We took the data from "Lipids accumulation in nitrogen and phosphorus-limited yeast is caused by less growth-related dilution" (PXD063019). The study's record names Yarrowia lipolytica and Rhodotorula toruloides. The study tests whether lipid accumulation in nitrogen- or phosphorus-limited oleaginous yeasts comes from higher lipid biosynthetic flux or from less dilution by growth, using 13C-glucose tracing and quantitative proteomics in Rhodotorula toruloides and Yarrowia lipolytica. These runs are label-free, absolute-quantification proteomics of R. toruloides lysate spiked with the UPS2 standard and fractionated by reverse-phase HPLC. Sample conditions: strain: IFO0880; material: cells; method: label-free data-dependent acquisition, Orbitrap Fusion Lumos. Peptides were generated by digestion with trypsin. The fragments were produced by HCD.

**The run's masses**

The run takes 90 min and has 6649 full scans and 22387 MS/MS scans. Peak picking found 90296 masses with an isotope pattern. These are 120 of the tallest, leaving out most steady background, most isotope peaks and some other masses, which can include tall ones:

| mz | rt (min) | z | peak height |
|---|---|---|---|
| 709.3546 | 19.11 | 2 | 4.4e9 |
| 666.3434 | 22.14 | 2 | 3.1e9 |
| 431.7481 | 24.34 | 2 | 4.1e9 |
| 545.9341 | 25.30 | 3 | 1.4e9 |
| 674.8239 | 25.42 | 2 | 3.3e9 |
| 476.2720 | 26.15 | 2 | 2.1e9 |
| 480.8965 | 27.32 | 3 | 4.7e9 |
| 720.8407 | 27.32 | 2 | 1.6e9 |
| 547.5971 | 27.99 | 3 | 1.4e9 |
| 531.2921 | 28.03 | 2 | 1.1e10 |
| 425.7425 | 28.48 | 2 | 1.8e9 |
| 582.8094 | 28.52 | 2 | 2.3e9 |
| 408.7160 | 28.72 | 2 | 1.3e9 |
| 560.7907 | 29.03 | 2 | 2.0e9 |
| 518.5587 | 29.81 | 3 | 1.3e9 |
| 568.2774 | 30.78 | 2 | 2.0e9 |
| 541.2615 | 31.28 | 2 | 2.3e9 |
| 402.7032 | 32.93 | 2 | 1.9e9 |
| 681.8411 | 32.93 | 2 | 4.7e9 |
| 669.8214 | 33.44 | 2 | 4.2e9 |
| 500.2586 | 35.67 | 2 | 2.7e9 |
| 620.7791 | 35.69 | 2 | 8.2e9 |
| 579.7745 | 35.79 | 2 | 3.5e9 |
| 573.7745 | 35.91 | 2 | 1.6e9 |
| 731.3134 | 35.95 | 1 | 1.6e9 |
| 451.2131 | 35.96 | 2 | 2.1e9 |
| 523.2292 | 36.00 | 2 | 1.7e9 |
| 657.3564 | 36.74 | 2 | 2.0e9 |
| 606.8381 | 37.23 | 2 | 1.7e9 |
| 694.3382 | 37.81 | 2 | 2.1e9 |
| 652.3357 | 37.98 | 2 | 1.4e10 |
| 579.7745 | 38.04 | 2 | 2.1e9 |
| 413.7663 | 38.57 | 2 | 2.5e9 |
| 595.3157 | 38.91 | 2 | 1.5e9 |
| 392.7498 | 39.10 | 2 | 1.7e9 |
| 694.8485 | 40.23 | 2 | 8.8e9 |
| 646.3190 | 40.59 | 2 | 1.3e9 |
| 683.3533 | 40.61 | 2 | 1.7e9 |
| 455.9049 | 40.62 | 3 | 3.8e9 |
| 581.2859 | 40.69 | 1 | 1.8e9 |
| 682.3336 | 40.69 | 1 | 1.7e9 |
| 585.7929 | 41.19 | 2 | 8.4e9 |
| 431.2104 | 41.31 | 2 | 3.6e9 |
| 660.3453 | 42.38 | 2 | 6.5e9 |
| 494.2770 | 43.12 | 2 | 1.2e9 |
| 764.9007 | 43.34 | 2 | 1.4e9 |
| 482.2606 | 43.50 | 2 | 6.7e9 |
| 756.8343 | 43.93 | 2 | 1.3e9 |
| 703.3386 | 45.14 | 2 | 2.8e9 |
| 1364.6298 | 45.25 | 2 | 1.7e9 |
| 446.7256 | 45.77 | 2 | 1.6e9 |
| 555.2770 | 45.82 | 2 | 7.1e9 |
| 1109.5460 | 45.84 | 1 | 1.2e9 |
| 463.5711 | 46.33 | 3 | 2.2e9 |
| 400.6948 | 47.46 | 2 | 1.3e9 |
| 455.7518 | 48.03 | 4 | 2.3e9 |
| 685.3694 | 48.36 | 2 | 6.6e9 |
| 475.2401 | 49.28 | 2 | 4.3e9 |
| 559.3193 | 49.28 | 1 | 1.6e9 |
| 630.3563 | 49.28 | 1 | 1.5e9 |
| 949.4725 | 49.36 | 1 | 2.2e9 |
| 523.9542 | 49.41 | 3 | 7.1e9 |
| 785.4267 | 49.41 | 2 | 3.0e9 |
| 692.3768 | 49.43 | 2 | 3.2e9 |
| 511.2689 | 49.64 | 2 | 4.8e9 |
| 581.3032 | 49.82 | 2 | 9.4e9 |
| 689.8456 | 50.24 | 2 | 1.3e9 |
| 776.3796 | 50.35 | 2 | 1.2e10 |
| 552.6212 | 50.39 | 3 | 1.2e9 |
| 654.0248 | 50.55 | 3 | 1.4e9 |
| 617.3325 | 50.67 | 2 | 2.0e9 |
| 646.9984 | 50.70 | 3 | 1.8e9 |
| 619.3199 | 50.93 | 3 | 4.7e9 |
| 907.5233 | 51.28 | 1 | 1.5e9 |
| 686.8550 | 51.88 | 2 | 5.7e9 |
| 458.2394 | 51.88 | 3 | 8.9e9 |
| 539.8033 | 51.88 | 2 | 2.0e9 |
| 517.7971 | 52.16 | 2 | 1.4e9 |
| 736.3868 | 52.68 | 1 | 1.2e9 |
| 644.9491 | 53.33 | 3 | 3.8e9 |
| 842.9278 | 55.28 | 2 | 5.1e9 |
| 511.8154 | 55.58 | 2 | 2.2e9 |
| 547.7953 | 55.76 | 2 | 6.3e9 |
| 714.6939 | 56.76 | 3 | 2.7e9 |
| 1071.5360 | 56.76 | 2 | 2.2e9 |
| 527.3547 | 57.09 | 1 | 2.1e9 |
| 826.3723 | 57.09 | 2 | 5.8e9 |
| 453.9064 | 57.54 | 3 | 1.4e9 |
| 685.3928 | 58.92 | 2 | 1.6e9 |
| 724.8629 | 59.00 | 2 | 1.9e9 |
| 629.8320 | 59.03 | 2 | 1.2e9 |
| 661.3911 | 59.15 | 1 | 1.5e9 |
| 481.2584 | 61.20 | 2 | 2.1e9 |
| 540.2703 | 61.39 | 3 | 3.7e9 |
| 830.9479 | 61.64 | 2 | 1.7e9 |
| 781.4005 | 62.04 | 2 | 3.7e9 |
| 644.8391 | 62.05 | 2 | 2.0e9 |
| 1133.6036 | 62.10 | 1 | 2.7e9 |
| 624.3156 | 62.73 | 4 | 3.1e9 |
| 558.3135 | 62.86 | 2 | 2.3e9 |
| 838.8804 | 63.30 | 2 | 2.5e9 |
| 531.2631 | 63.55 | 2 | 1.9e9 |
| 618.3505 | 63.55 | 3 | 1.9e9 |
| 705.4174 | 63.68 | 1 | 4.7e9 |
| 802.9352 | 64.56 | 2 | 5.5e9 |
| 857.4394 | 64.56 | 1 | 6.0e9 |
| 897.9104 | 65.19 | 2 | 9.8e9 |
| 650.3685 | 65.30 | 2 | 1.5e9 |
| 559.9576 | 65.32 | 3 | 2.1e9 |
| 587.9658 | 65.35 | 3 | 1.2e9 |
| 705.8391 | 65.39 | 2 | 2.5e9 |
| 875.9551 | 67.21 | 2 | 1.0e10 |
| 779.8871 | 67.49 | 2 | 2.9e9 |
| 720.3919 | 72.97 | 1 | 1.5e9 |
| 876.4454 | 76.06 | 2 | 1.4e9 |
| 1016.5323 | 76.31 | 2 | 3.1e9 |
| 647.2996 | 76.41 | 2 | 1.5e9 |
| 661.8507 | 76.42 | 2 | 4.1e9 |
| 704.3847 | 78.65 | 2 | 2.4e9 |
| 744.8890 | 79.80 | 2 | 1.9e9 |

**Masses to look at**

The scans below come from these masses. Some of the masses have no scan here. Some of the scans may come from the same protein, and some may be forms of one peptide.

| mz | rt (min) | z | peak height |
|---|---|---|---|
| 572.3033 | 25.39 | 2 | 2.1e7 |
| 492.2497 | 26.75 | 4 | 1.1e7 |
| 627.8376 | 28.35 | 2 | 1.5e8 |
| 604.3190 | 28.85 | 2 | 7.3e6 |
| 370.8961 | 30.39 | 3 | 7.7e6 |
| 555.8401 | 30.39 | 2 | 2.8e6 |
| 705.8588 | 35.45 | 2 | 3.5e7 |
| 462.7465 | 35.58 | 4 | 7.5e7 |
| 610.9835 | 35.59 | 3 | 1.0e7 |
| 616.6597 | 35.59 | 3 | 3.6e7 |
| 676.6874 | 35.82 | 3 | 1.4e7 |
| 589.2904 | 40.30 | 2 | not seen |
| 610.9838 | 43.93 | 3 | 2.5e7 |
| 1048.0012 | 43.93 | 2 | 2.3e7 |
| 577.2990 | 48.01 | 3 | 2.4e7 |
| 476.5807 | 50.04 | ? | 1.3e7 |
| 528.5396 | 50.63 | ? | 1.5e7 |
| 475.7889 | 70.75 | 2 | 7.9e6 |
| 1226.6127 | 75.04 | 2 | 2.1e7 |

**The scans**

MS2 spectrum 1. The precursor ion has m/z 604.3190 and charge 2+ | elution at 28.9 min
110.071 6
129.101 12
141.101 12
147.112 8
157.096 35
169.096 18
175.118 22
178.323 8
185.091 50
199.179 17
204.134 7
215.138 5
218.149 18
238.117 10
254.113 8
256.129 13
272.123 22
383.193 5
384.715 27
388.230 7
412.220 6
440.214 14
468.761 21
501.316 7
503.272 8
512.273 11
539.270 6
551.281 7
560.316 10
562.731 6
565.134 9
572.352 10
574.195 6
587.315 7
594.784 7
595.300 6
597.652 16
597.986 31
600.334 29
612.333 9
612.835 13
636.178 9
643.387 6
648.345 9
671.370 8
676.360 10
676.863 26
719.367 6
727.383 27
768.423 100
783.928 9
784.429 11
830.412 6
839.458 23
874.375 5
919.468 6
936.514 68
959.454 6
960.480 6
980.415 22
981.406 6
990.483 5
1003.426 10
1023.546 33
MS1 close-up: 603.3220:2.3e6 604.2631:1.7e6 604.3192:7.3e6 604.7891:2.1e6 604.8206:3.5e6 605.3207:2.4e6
Suggested sequence: SPSPAPAPVADAK [confident, 99%]
Source protein: Helicase C-terminal domain-containing protein (AAT19DRAFT_11718, A0A2S9ZWD9)
Peak annotations: y_1-H2O (129.10), int. PA-CO (141.10), y_1 (147.11), a_2 (157.10), int. PA (169.10), b_2 (185.09), y_2 (218.15), int. SPA-H2O (238.12), b_3-H2O (254.11), int. SPA (256.13), b_3 (272.12), int. PVAD (383.19), y_8++ (384.72), a_5 (412.22), b_5 (440.21), y_10++ (468.76), y_11-H2O++ (503.27), y_11++ (512.27), int. PAPVAD (551.28), y_6 (600.33), y_7 (671.37), y_8 (768.42), y_9 (839.46), y_10 (936.51), b_11 (990.48), y_11 (1023.55)

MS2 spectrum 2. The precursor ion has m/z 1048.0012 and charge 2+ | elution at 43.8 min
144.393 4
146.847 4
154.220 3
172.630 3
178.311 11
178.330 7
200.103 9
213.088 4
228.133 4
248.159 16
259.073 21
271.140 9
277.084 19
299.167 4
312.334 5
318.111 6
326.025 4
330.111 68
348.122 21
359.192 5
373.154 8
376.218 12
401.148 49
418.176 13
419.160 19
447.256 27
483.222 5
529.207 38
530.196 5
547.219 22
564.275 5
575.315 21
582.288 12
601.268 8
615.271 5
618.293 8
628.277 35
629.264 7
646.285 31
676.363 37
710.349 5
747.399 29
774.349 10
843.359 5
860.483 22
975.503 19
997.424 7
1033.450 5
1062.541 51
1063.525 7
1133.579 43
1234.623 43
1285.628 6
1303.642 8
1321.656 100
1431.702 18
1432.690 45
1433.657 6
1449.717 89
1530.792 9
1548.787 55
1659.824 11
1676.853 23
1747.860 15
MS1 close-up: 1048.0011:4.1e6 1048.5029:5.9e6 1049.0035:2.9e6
Suggested sequence: EM(ox)AAQVQSTASDLATQAQTK [confident, 99%]
Source protein: AMP-activated protein kinase glycogen-binding domain-containing protein (AAT19DRAFT_14961, A0A2T0A9D1)
Peak annotations: int. AQ (200.10), b_2-CH4SO (213.09), int. QV (228.13), y_2 (248.16), b_2-H2O (259.07), int. AAQ (271.14), b_2 (277.08), b_3-H2O (330.11), b_3 (348.12), y_3-NH3 (359.19), y_3 (376.22), b_4-H2O (401.15), int. M(ox)AAQ (418.18), b_4 (419.16), y_4 (447.26), b_5-CH4SO (483.22), b_5-H2O (529.21), b_5-NH3 (530.20), b_5 (547.22), y_5 (575.32), b_6-CH4SO (582.29), a_6 (618.29), b_6-H2O (628.28), b_6-NH3 (629.26), b_6 (646.29), y_6 (676.36), b_7-CH4SO (710.35), y_7 (747.40), b_7 (774.35), b_8-H2O (843.36), y_8 (860.48), y_9 (975.50), b_10 (1033.45), y_10 (1062.54), y_11 (1133.58), y_12 (1234.62), y_13-H2O (1303.64), y_13 (1321.66), y_14-H2O (1431.70), y_14-NH3 (1432.69), y_14 (1449.72), y_15 (1548.79), y_16-NH3 (1659.82), y_16 (1676.85)

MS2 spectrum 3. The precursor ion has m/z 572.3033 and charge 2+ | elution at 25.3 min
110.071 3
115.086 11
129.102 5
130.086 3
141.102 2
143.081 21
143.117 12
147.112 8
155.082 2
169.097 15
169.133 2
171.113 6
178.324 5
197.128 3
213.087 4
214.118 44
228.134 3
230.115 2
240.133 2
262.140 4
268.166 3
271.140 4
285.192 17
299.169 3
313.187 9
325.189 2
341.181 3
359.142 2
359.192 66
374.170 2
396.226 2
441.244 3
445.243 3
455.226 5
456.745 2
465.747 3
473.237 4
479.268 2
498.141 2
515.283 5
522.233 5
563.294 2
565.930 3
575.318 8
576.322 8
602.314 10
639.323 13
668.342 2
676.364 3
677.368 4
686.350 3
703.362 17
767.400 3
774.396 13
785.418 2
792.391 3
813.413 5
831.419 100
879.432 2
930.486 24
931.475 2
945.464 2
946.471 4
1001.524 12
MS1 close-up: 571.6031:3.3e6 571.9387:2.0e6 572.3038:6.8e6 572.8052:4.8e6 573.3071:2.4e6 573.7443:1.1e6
Suggested sequence: AAAVGATSGVPDK [confident, 99%]
Source protein: AMP-activated protein kinase glycogen-binding domain-containing protein (AAT19DRAFT_14961, A0A2T0A9D1)
Peak annotations: a_2 (115.09), y_1-H2O (129.10), y_1-NH3 (130.09), b_2 (143.08), int. AV-CO (143.12), y_1 (147.11), int. VP-CO (169.13), int. AV (171.11), int. VP (197.13), int. PD (213.09), b_3 (214.12), int. AVG (228.13), int. GAT (230.12), y_2 (262.14), a_4 (285.19), int. AAVG (299.17), b_4 (313.19), y_3-H2O (341.18), y_3 (359.19), b_6 (441.24), y_10-H2O++ (456.75), y_10++ (465.75), y_5 (515.28), prec-H2O++ (563.29), y_6 (602.31), b_9-H2O (668.34), b_9 (686.35), y_7 (703.36), b_10-H2O (767.40), y_8 (774.40), b_10 (785.42), y_9-H2O (813.41), y_9 (831.42), y_10 (930.49), y_11 (1001.52)

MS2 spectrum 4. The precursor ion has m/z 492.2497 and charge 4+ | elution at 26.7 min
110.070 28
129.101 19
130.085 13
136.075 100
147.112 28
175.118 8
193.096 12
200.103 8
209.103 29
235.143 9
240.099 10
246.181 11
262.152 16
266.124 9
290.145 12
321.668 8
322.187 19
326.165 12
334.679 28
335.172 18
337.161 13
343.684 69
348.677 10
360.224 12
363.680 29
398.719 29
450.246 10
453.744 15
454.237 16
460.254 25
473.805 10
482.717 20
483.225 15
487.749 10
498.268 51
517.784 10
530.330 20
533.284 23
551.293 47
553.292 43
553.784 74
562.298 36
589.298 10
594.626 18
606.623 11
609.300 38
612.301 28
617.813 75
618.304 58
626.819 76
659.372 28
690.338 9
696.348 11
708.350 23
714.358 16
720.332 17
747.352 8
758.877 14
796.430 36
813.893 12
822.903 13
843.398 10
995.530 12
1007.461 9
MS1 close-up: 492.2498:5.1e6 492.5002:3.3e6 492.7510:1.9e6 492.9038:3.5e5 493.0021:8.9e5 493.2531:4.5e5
Suggested sequence: LAHQTYEQAQHQ(deam)AVNVK [confident, 98%]
Source protein: AMP-activated protein kinase glycogen-binding domain-containing protein (AAT19DRAFT_14961, A0A2T0A9D1)
Peak annotations: imm H (110.07), y_1-H2O (129.10), y_1-NH3 (130.09), imm Y (136.08), y_1 (147.11), int. QA (200.10), int. AH (209.10), y_2 (246.18), int. HQ (266.12), b_3 (322.19), int. AHQ (337.16), b_6-H2O++ (348.68), y_3 (360.22), y_7++ (398.72), b_4 (450.25), y_8-NH3++ (454.24), prec-H2O++++ (487.75), y_9++ (498.27), y_5 (530.33), b_5-H2O (533.28), b_5 (551.29), y_10-NH3++ (553.78), y_10++ (562.30), y_15+++ (594.63), y_11-H2O++ (617.81), y_16+++ (618.30), y_11++ (626.82), y_6 (659.37), b_6-H2O (696.35), y_12++ (708.35), b_6 (714.36), y_13++ (758.88), y_7 (796.43), y_14-H2O++ (813.89), y_14++ (822.90), b_7 (843.40), y_9 (995.53)

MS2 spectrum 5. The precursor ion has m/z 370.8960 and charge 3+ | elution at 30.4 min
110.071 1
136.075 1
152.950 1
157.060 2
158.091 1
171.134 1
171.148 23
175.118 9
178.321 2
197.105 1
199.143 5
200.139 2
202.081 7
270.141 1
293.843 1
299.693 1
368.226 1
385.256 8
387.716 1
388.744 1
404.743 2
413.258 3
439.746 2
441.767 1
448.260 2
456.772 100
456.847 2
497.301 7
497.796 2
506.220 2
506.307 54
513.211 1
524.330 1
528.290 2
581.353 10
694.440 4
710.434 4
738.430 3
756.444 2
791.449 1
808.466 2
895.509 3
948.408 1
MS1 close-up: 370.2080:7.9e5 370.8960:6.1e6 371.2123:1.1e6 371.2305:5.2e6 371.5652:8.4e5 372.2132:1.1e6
Suggested sequence: VVSNLGRPLR [confident, 99%]
Source protein: Helicase C-terminal domain-containing protein (AAT19DRAFT_11718, A0A2S9ZWD9)
Peak annotations: y_1-NH3 (158.09), a_2 (171.15), y_1 (175.12), b_2 (199.14), int. SN (202.08), y_5++ (299.69), y_3-NH3 (368.23), y_3 (385.26), y_7-NH3++ (404.74), y_7++ (413.26), y_8-NH3++ (448.26), y_8++ (456.77), y_9-H2O++ (497.30), y_9-NH3++ (497.80), y_9++ (506.31), y_4-NH3 (524.33), y_5-NH3 (581.35), y_6-NH3 (694.44), y_8-NH3 (895.51)

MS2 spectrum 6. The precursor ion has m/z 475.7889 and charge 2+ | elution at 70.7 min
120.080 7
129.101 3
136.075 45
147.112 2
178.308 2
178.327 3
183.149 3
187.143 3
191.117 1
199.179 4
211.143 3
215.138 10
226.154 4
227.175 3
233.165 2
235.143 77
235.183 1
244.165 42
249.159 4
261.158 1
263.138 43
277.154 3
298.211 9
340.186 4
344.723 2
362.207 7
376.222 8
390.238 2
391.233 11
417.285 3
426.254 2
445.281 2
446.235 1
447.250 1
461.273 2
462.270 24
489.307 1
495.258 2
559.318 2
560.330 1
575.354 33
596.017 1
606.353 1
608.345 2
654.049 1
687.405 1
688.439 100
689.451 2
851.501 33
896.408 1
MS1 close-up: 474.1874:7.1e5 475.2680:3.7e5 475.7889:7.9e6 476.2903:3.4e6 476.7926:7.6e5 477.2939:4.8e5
Suggested sequence: VYLIAFPK [confident, 99%]
Source protein: Helicase C-terminal domain-containing protein (AAT19DRAFT_11718, A0A2S9ZWD9)
Peak annotations: imm F (120.08), y_1-H2O (129.10), imm Y (136.08), y_1 (147.11), int. LI-CO (199.18), y_2-H2O (226.15), int. LI (227.18), a_2 (235.14), y_2 (244.17), int. YL-CO (249.16), b_2 (263.14), int. YL (277.15), int. LIA (298.21), y_6++ (344.72), b_3 (376.22), int. YLI (390.24), y_3 (391.23), y_7++ (426.25), int. LIAF (445.28), int. YLIA (461.27), y_4 (462.27), b_4 (489.31), y_5 (575.35), y_6 (688.44), y_7 (851.50)

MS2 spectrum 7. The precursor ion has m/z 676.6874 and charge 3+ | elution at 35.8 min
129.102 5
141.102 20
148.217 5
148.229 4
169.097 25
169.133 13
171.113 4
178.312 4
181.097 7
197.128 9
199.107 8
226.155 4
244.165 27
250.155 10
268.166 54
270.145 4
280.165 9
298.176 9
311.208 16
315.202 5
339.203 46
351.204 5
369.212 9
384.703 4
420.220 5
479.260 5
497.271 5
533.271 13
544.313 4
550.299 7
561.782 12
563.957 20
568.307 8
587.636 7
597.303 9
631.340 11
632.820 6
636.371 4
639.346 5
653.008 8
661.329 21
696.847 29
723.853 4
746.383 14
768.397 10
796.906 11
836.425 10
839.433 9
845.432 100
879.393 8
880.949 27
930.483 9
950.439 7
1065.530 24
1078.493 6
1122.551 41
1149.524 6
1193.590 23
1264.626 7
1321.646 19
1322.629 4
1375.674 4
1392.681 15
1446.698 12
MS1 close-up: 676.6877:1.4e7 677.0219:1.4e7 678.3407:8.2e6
Suggested sequence: APVAPTVAGAAGPEAHSSAAAPK [confident, 99%]
Source protein: AMP-activated protein kinase glycogen-binding domain-containing protein (AAT19DRAFT_14961, A0A2T0A9D1)
Peak annotations: y_1-H2O (129.10), a_2 (141.10), b_2 (169.10), int. PV-CO (169.13), int. VA (171.11), int. PT-H2O (181.10), int. PV (197.13), int. PT (199.11), y_2-H2O (226.16), y_2 (244.17), b_3-H2O (250.16), b_3 (268.17), int. APT (270.15), y_3-NH3 (298.18), a_4 (311.21), y_3 (315.20), b_4 (339.20), y_4-NH3 (369.21), y_8++ (384.70), y_9++ (420.22), int. PTVAGA (497.27), y_11++ (533.27), y_6 (544.31), y_12++ (561.78), y_20+++ (587.64), y_13++ (597.30), y_7 (631.34), y_14++ (632.82), b_7 (636.37), y_22+++ (653.01), y_15++ (661.33), y_16++ (696.85), y_17++ (746.38), y_8 (768.40), y_18++ (796.91), y_19-H2O++ (836.43), y_9 (839.43), y_19++ (845.43), y_20++ (880.95), y_21++ (930.48), y_11 (1065.53), y_12 (1122.55), y_13 (1193.59), y_14 (1264.63), y_15 (1321.65), y_16 (1392.68)

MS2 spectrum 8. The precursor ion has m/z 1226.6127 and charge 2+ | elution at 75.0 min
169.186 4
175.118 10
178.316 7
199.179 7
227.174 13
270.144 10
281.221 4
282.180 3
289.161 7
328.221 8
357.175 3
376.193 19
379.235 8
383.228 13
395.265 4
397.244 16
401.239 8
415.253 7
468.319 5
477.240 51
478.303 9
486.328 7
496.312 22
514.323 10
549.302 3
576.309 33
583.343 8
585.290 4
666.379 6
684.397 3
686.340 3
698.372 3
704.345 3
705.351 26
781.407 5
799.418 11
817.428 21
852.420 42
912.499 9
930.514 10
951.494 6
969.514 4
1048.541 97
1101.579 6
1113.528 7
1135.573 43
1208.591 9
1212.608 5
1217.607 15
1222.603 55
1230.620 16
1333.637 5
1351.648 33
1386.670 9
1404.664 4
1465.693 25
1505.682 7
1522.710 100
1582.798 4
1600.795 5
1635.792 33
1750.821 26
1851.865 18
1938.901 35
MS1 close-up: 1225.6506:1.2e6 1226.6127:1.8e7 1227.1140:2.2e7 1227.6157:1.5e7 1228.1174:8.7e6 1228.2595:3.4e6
Suggested sequence: LLTSVSTDLGNESSPVFEVTSNR [confident, 99%]
Source protein: Helicase C-terminal domain-containing protein (AAT19DRAFT_11718, A0A2S9ZWD9)
Peak annotations: y_1 (175.12), a_2 (199.18), b_2 (227.17), y_2 (289.16), b_3 (328.22), y_3 (376.19), b_4-H2O (397.24), int. LTSV (401.24), b_4 (415.25), y_4 (477.24), a_5 (486.33), b_5-H2O (496.31), b_5 (514.32), y_5 (576.31), b_6-H2O (583.34), b_7-H2O (684.40), y_6 (705.35), b_8-H2O (799.42), b_8 (817.43), y_7 (852.42), b_9-H2O (912.50), b_9 (930.51), y_8 (951.49), b_10-H2O (969.51), y_9 (1048.54), b_11 (1101.58), y_21++ (1113.53), y_10 (1135.57), b_12-H2O (1212.61), prec-H2O++ (1217.61), y_11 (1222.60), b_12 (1230.62), y_12-H2O (1333.64), y_12 (1351.65), b_14-H2O (1386.67), y_13 (1465.69), y_14-NH3 (1505.68), y_14 (1522.71), b_16-H2O (1582.80), b_16 (1600.80), y_15 (1635.79), y_16 (1750.82), y_17 (1851.87), y_18 (1938.90)

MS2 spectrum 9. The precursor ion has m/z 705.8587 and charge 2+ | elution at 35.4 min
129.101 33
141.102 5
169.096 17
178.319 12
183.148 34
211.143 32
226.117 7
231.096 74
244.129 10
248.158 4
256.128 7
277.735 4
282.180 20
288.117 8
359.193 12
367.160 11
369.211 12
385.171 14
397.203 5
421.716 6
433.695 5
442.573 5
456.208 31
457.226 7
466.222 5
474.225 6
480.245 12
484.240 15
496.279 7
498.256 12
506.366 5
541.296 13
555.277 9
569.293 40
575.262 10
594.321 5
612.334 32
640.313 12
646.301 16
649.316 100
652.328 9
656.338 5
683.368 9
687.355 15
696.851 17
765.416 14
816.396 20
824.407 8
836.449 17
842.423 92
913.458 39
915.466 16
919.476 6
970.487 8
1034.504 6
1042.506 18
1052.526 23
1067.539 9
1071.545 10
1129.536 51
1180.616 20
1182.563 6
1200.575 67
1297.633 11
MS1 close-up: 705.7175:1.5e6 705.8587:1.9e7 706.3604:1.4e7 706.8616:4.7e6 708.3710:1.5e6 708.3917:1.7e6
Suggested sequence: LPASEAPVATDKPD [confident, 99%]
Source protein: AMP-activated protein kinase glycogen-binding domain-containing protein (AAT19DRAFT_14961, A0A2T0A9D1)
Peak annotations: int. PA-CO (141.10), int. PA (169.10), a_2 (183.15), b_2 (211.14), y_2 (231.10), int. DK (244.13), int. PAS (256.13), b_3 (282.18), int. ASE (288.12), y_3 (359.19), b_4 (369.21), int. PASE (385.17), y_8++ (421.72), y_4-H2O (456.21), y_4 (474.23), b_5-H2O (480.25), int. PVATD (484.24), b_5 (498.26), a_6 (541.30), b_6 (569.29), y_5 (575.26), int. PVATDK (612.33), y_13-H2O++ (640.31), y_6 (646.30), y_13++ (649.32), prec-H2O++ (696.85), b_8 (765.42), y_8-H2O (824.41), b_9 (836.45), y_8 (842.42), y_9 (913.46), b_10-H2O (919.48), b_11-H2O (1034.50), y_10 (1042.51), b_11 (1052.53), y_11 (1129.54), b_12 (1180.62), y_12-H2O (1182.56), y_12 (1200.58), y_13 (1297.63)

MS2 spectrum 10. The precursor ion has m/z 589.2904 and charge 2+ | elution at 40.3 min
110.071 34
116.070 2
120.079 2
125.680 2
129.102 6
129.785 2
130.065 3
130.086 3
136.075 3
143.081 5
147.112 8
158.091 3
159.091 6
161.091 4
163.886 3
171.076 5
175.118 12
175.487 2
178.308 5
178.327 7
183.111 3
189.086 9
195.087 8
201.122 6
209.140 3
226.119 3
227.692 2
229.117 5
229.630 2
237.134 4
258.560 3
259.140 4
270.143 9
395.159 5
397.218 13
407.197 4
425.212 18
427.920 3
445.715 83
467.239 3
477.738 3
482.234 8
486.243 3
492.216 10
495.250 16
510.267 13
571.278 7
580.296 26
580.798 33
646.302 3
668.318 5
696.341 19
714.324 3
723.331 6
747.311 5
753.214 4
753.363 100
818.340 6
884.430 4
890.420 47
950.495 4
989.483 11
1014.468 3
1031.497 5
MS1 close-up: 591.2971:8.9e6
Suggested sequence: STVHGWSFTR [confident, 99%]
Source protein: Putative methyltransferase-domain containing protein (FGENESH: predicted gene_9.275, A0A0K3CJD4)
Peak annotations: imm H (110.07), imm F (120.08), y_1-NH3 (158.09), imm W (159.09), a_2 (161.09), b_2-H2O (171.08), y_1 (175.12), int. TV-H2O (183.11), b_2 (189.09), int. HG (195.09), int. TV (201.12), int. VH-CO (209.14), int. VH (237.13), y_2-NH3 (259.14), b_3-H2O (270.14), a_4 (397.22), b_4-H2O (407.20), b_4 (425.21), y_7++ (445.72), b_5 (482.23), y_8-H2O++ (486.24), y_8++ (495.25), y_4 (510.27), b_6 (668.32), y_5 (696.34), y_6 (753.36), y_7 (890.42), y_8 (989.48)

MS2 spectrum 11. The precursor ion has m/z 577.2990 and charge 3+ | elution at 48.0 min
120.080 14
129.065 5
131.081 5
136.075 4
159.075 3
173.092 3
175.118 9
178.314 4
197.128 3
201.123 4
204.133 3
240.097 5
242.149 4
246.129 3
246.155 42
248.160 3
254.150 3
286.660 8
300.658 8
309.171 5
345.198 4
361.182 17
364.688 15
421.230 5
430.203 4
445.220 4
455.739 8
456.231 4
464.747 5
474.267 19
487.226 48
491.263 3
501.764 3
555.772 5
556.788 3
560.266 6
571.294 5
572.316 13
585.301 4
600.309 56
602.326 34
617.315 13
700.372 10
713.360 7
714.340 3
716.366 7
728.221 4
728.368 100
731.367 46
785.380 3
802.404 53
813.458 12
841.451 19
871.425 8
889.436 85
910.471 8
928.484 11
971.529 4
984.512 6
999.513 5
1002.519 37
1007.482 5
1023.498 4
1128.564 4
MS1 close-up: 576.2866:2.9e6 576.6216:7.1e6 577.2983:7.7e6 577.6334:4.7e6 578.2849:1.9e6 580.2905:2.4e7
Suggested sequence: RDGTGLQLSAEQLDAR [confident, 99%]
Source protein: Chaperone DNAJ (FGENESH: predicted gene_9.240, A0A0K3CJA8)
Peak annotations: int. GT-CO (131.08), int. GT (159.08), y_1 (175.12), int. LS (201.12), int. LQ (242.15), y_2 (246.16), b_6++ (300.66), y_3 (361.18), b_7++ (364.69), b_8++ (421.23), b_4 (430.20), y_8++ (445.22), b_9-H2O++ (455.74), b_9-NH3++ (456.23), b_9++ (464.75), y_4 (474.27), b_5 (487.23), b_10-H2O++ (491.26), y_9++ (501.76), y_10-H2O++ (556.79), prec-H2O+++ (571.29), a_6 (572.32), y_5-NH3 (585.30), b_6 (600.31), y_5 (602.33), a_7 (700.37), y_6-H2O (713.36), y_6-NH3 (714.34), b_7 (728.37), y_6 (731.37), y_7-NH3 (785.38), y_7 (802.40), a_8 (813.46), b_8 (841.45), y_8-H2O (871.43), y_8 (889.44), b_9-H2O (910.47), b_9 (928.48), a_10 (971.53), y_9-H2O (984.51), b_10 (999.51), y_9 (1002.52), b_11 (1128.56)

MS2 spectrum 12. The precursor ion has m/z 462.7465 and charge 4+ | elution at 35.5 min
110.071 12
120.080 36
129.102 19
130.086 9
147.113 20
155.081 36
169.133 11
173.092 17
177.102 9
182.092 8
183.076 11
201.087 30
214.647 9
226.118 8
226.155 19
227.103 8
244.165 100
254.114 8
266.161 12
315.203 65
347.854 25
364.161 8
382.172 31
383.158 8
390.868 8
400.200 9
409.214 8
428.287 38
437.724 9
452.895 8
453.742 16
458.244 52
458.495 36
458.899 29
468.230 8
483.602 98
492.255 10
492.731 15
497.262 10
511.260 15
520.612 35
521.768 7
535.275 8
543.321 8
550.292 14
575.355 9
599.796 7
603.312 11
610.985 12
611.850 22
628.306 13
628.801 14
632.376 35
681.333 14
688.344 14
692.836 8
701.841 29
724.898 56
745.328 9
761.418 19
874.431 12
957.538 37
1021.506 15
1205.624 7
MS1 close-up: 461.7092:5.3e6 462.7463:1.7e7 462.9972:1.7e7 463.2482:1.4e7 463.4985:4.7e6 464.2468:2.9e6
Suggested sequence: QAAEPEHKPVEGFIAPK [confident, 99%]
Source protein: AMP-activated protein kinase glycogen-binding domain-containing protein (AAT19DRAFT_14961, A0A2T0A9D1)
Peak annotations: imm H (110.07), imm F (120.08), y_1-H2O (129.10), y_1-NH3 (130.09), y_1 (147.11), int. AE-CO (173.09), b_2-H2O (182.09), b_2-NH3 (183.08), int. AE (201.09), y_4++ (214.65), y_2-H2O (226.16), int. EP (227.10), y_2 (244.17), b_3-NH3 (254.11), int. HK (266.16), y_3 (315.20), int. PEH (364.16), b_7++ (382.17), b_4-NH3 (383.16), y_4 (428.29), prec-H2O++++ (458.24), prec-NH3++++ (458.50), y_13+++ (483.60), int. PEHK (492.26), b_10-H2O++ (535.28), y_10++ (543.32), y_15+++ (550.29), y_5 (575.36), b_11-H2O++ (599.80), y_11++ (611.85), b_12-H2O++ (628.31), b_12-NH3++ (628.80), y_6 (632.38), b_13-H2O++ (701.84), y_13++ (724.90), b_7-H2O (745.33), y_7 (761.42), y_9 (957.54)

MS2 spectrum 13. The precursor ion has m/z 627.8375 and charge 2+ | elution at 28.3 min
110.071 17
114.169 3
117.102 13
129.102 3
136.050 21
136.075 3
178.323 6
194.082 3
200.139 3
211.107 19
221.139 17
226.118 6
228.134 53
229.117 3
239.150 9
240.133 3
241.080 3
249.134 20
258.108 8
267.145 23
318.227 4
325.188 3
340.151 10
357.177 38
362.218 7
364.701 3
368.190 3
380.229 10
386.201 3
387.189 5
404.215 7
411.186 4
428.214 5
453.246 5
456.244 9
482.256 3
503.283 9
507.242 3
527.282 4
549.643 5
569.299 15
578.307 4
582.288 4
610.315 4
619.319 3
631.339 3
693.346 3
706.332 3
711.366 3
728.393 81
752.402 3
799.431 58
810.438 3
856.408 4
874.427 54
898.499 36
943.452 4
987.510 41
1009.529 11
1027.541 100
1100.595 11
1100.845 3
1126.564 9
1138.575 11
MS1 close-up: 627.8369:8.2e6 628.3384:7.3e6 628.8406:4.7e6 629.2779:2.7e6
Suggested sequence: VQEVAPQVQEK [confident, 99%]
Source protein: AMP-activated protein kinase glycogen-binding domain-containing protein (AAT19DRAFT_14961, A0A2T0A9D1)
Peak annotations: y_1-H2O (129.10), a_2 (200.14), b_2-NH3 (211.11), int. PQ (226.12), b_2 (228.13), int. EV (229.12), int. QE (258.11), int. PQV (325.19), b_3-NH3 (340.15), b_3 (357.18), y_6++ (364.70), y_3-H2O (386.20), y_3-NH3 (387.19), y_3 (404.22), int. QEVA (428.21), int. PQVQ (453.25), b_4 (456.24), y_4 (503.28), b_5 (527.28), y_10-H2O++ (569.30), y_10++ (578.31), int. PQVQE (582.29), prec-NH3++ (619.32), y_5 (631.34), y_6-NH3 (711.37), y_6 (728.39), y_7 (799.43), y_8 (898.50), y_9-H2O (1009.53), y_9 (1027.54), y_10-NH3 (1138.58)

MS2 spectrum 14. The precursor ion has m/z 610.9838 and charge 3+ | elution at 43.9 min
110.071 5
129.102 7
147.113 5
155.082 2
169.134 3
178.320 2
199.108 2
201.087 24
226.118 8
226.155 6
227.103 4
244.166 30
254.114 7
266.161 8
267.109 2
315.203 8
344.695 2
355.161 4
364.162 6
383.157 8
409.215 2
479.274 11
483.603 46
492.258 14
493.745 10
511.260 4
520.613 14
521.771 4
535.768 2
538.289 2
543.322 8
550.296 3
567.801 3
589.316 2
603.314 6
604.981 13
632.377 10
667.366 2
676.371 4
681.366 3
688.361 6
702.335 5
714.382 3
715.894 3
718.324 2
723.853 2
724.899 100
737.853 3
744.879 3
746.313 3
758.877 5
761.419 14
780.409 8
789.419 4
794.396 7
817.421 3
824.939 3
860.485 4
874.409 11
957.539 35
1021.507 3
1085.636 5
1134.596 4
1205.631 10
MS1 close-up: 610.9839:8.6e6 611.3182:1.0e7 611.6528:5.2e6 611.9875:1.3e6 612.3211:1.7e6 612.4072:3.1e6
Against scan 12, the neutral mass is about 17.03 Da lighter. Recurring here: scan 12's y_2, y_3, y_6, y_7, y_9, y_10++, y_13++ and y_15+++.
Suggested sequence: (pyro)-QAAEPEHKPVEGFIAPK [confident, 99%]
Source protein: AMP-activated protein kinase glycogen-binding domain-containing protein (AAT19DRAFT_14961, A0A2T0A9D1)
Peak annotations: imm H (110.07), y_1-H2O (129.10), y_1 (147.11), a_2 (155.08), int. EP-CO (199.11), int. AE (201.09), a_3 (226.12), y_2-H2O (226.16), int. EP (227.10), y_2 (244.17), b_3 (254.11), int. HK (266.16), int. EH (267.11), y_3 (315.20), a_4 (355.16), int. PEH (364.16), b_4 (383.16), y_9++ (479.27), int. PEHK (492.26), b_10++ (535.77), y_10++ (543.32), y_15+++ (550.30), prec-H2O+++ (604.98), y_6 (632.38), y_12-H2O++ (667.37), y_12++ (676.37), b_13++ (702.34), y_13-H2O++ (715.89), y_13++ (724.90), b_7 (746.31), b_14++ (758.88), y_7 (761.42), y_14-H2O++ (780.41), y_14++ (789.42), b_15++ (794.40), y_15++ (824.94), y_8 (860.49), b_8 (874.41), y_9 (957.54), y_10 (1085.64)

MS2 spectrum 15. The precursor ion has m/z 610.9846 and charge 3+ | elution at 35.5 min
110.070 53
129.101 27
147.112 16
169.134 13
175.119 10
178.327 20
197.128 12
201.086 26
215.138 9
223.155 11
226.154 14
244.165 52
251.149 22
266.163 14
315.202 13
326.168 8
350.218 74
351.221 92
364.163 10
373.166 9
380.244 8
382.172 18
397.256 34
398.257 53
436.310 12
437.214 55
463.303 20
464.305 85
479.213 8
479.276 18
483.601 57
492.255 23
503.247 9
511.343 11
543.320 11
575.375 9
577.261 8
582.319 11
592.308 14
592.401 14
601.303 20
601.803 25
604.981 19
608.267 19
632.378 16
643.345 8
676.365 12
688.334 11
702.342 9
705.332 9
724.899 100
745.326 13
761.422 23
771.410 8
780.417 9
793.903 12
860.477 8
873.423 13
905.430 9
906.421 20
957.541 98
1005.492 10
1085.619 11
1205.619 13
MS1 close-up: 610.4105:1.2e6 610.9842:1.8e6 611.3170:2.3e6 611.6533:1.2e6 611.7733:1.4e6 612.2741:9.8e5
The same precursor as scan 14, but 8 min earlier. The peaks in common include scan 14's y_7, y_8, y_9, y_9++, y_10, y_10++, y_12++ and y_13++.
Suggested sequence: (pyro)-QAAEPEHKPVEGFIAPK [confident, 99%]
Source protein: AMP-activated protein kinase glycogen-binding domain-containing protein (AAT19DRAFT_14961, A0A2T0A9D1)
Peak annotations: imm H (110.07), y_1-H2O (129.10), y_1 (147.11), y_2-H2O (226.15), y_2 (244.17), y_3 (315.20), int. PVE (326.17), int. PEH (364.16), y_9++ (479.28), int. PEHK (492.26), y_10++ (543.32), prec-H2O+++ (604.98), y_6 (632.38), int. PVEGFI (643.35), y_12++ (676.37), b_13++ (702.34), y_13++ (724.90), y_7 (761.42), y_14-H2O++ (780.42), y_8 (860.48), y_9 (957.54), y_10 (1085.62)

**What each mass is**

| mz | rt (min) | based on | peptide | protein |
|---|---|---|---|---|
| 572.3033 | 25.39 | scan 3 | AAAVGATSGVPDK | AMP-activated protein kinase glycogen-binding domain-containing protein (A0A2T0A9D1) |
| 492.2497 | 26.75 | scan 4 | LAHQTYEQAQHQ(deam)AVNVK | AMP-activated protein kinase glycogen-binding domain-containing protein (A0A2T0A9D1) |
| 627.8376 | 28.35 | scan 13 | VQEVAPQVQEK | AMP-activated protein kinase glycogen-binding domain-containing protein (A0A2T0A9D1) |
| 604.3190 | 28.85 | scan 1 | SPSPAPAPVADAK | Helicase C-terminal domain-containing protein (A0A2S9ZWD9) |
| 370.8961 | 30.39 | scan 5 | VVSNLGRPLR | Helicase C-terminal domain-containing protein (A0A2S9ZWD9) |
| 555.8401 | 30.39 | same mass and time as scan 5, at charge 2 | VVSNLGRPLR | Helicase C-terminal domain-containing protein (A0A2S9ZWD9) |
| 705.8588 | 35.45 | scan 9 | LPASEAPVATDKPD | AMP-activated protein kinase glycogen-binding domain-containing protein (A0A2T0A9D1) |
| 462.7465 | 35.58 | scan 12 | QAAEPEHKPVEGFIAPK | AMP-activated protein kinase glycogen-binding domain-containing protein (A0A2T0A9D1) |
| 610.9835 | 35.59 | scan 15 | (pyro)-QAAEPEHKPVEGFIAPK | AMP-activated protein kinase glycogen-binding domain-containing protein (A0A2T0A9D1) |
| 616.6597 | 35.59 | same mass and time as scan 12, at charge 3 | QAAEPEHKPVEGFIAPK | AMP-activated protein kinase glycogen-binding domain-containing protein (A0A2T0A9D1) |
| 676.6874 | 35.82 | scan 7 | APVAPTVAGAAGPEAHSSAAAPK | AMP-activated protein kinase glycogen-binding domain-containing protein (A0A2T0A9D1) |
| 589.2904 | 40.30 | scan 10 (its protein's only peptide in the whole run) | STVHGWSFTR | Putative methyltransferase-domain containing protein (A0A0K3CJD4) (rests on one peptide) |
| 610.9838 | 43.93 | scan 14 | (pyro)-QAAEPEHKPVEGFIAPK | AMP-activated protein kinase glycogen-binding domain-containing protein (A0A2T0A9D1) |
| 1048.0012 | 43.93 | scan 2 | EM(ox)AAQVQSTASDLATQAQTK | AMP-activated protein kinase glycogen-binding domain-containing protein (A0A2T0A9D1) |
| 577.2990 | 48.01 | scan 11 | RDGTGLQLSAEQLDAR | Chaperone DNAJ (A0A0K3CJA8) |
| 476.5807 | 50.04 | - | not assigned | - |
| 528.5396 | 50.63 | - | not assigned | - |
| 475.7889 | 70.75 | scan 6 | VYLIAFPK | Helicase C-terminal domain-containing protein (A0A2S9ZWD9) |
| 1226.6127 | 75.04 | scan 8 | LLTSVSTDLGNESSPVFEVTSNR | Helicase C-terminal domain-containing protein (A0A2S9ZWD9) |

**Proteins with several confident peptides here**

- Scans 1, 5, 6 and 8: 4 peptides of Helicase C-terminal domain-containing protein (AAT19DRAFT_11718, A0A2S9ZWD9). These scans cover residues 61-70, 243-250, 1064-1086 and 2342-2354 of its 2424 residues.
- Scans 2, 3, 4, 7, 9, 12, 13, 14 and 15: 7 peptides of AMP-activated protein kinase glycogen-binding domain-containing protein (AAT19DRAFT_14961, A0A2T0A9D1). These scans cover residues 148-178, 296-318, 354-370, 440-456, 486-498 and 524-537 of its 760 residues.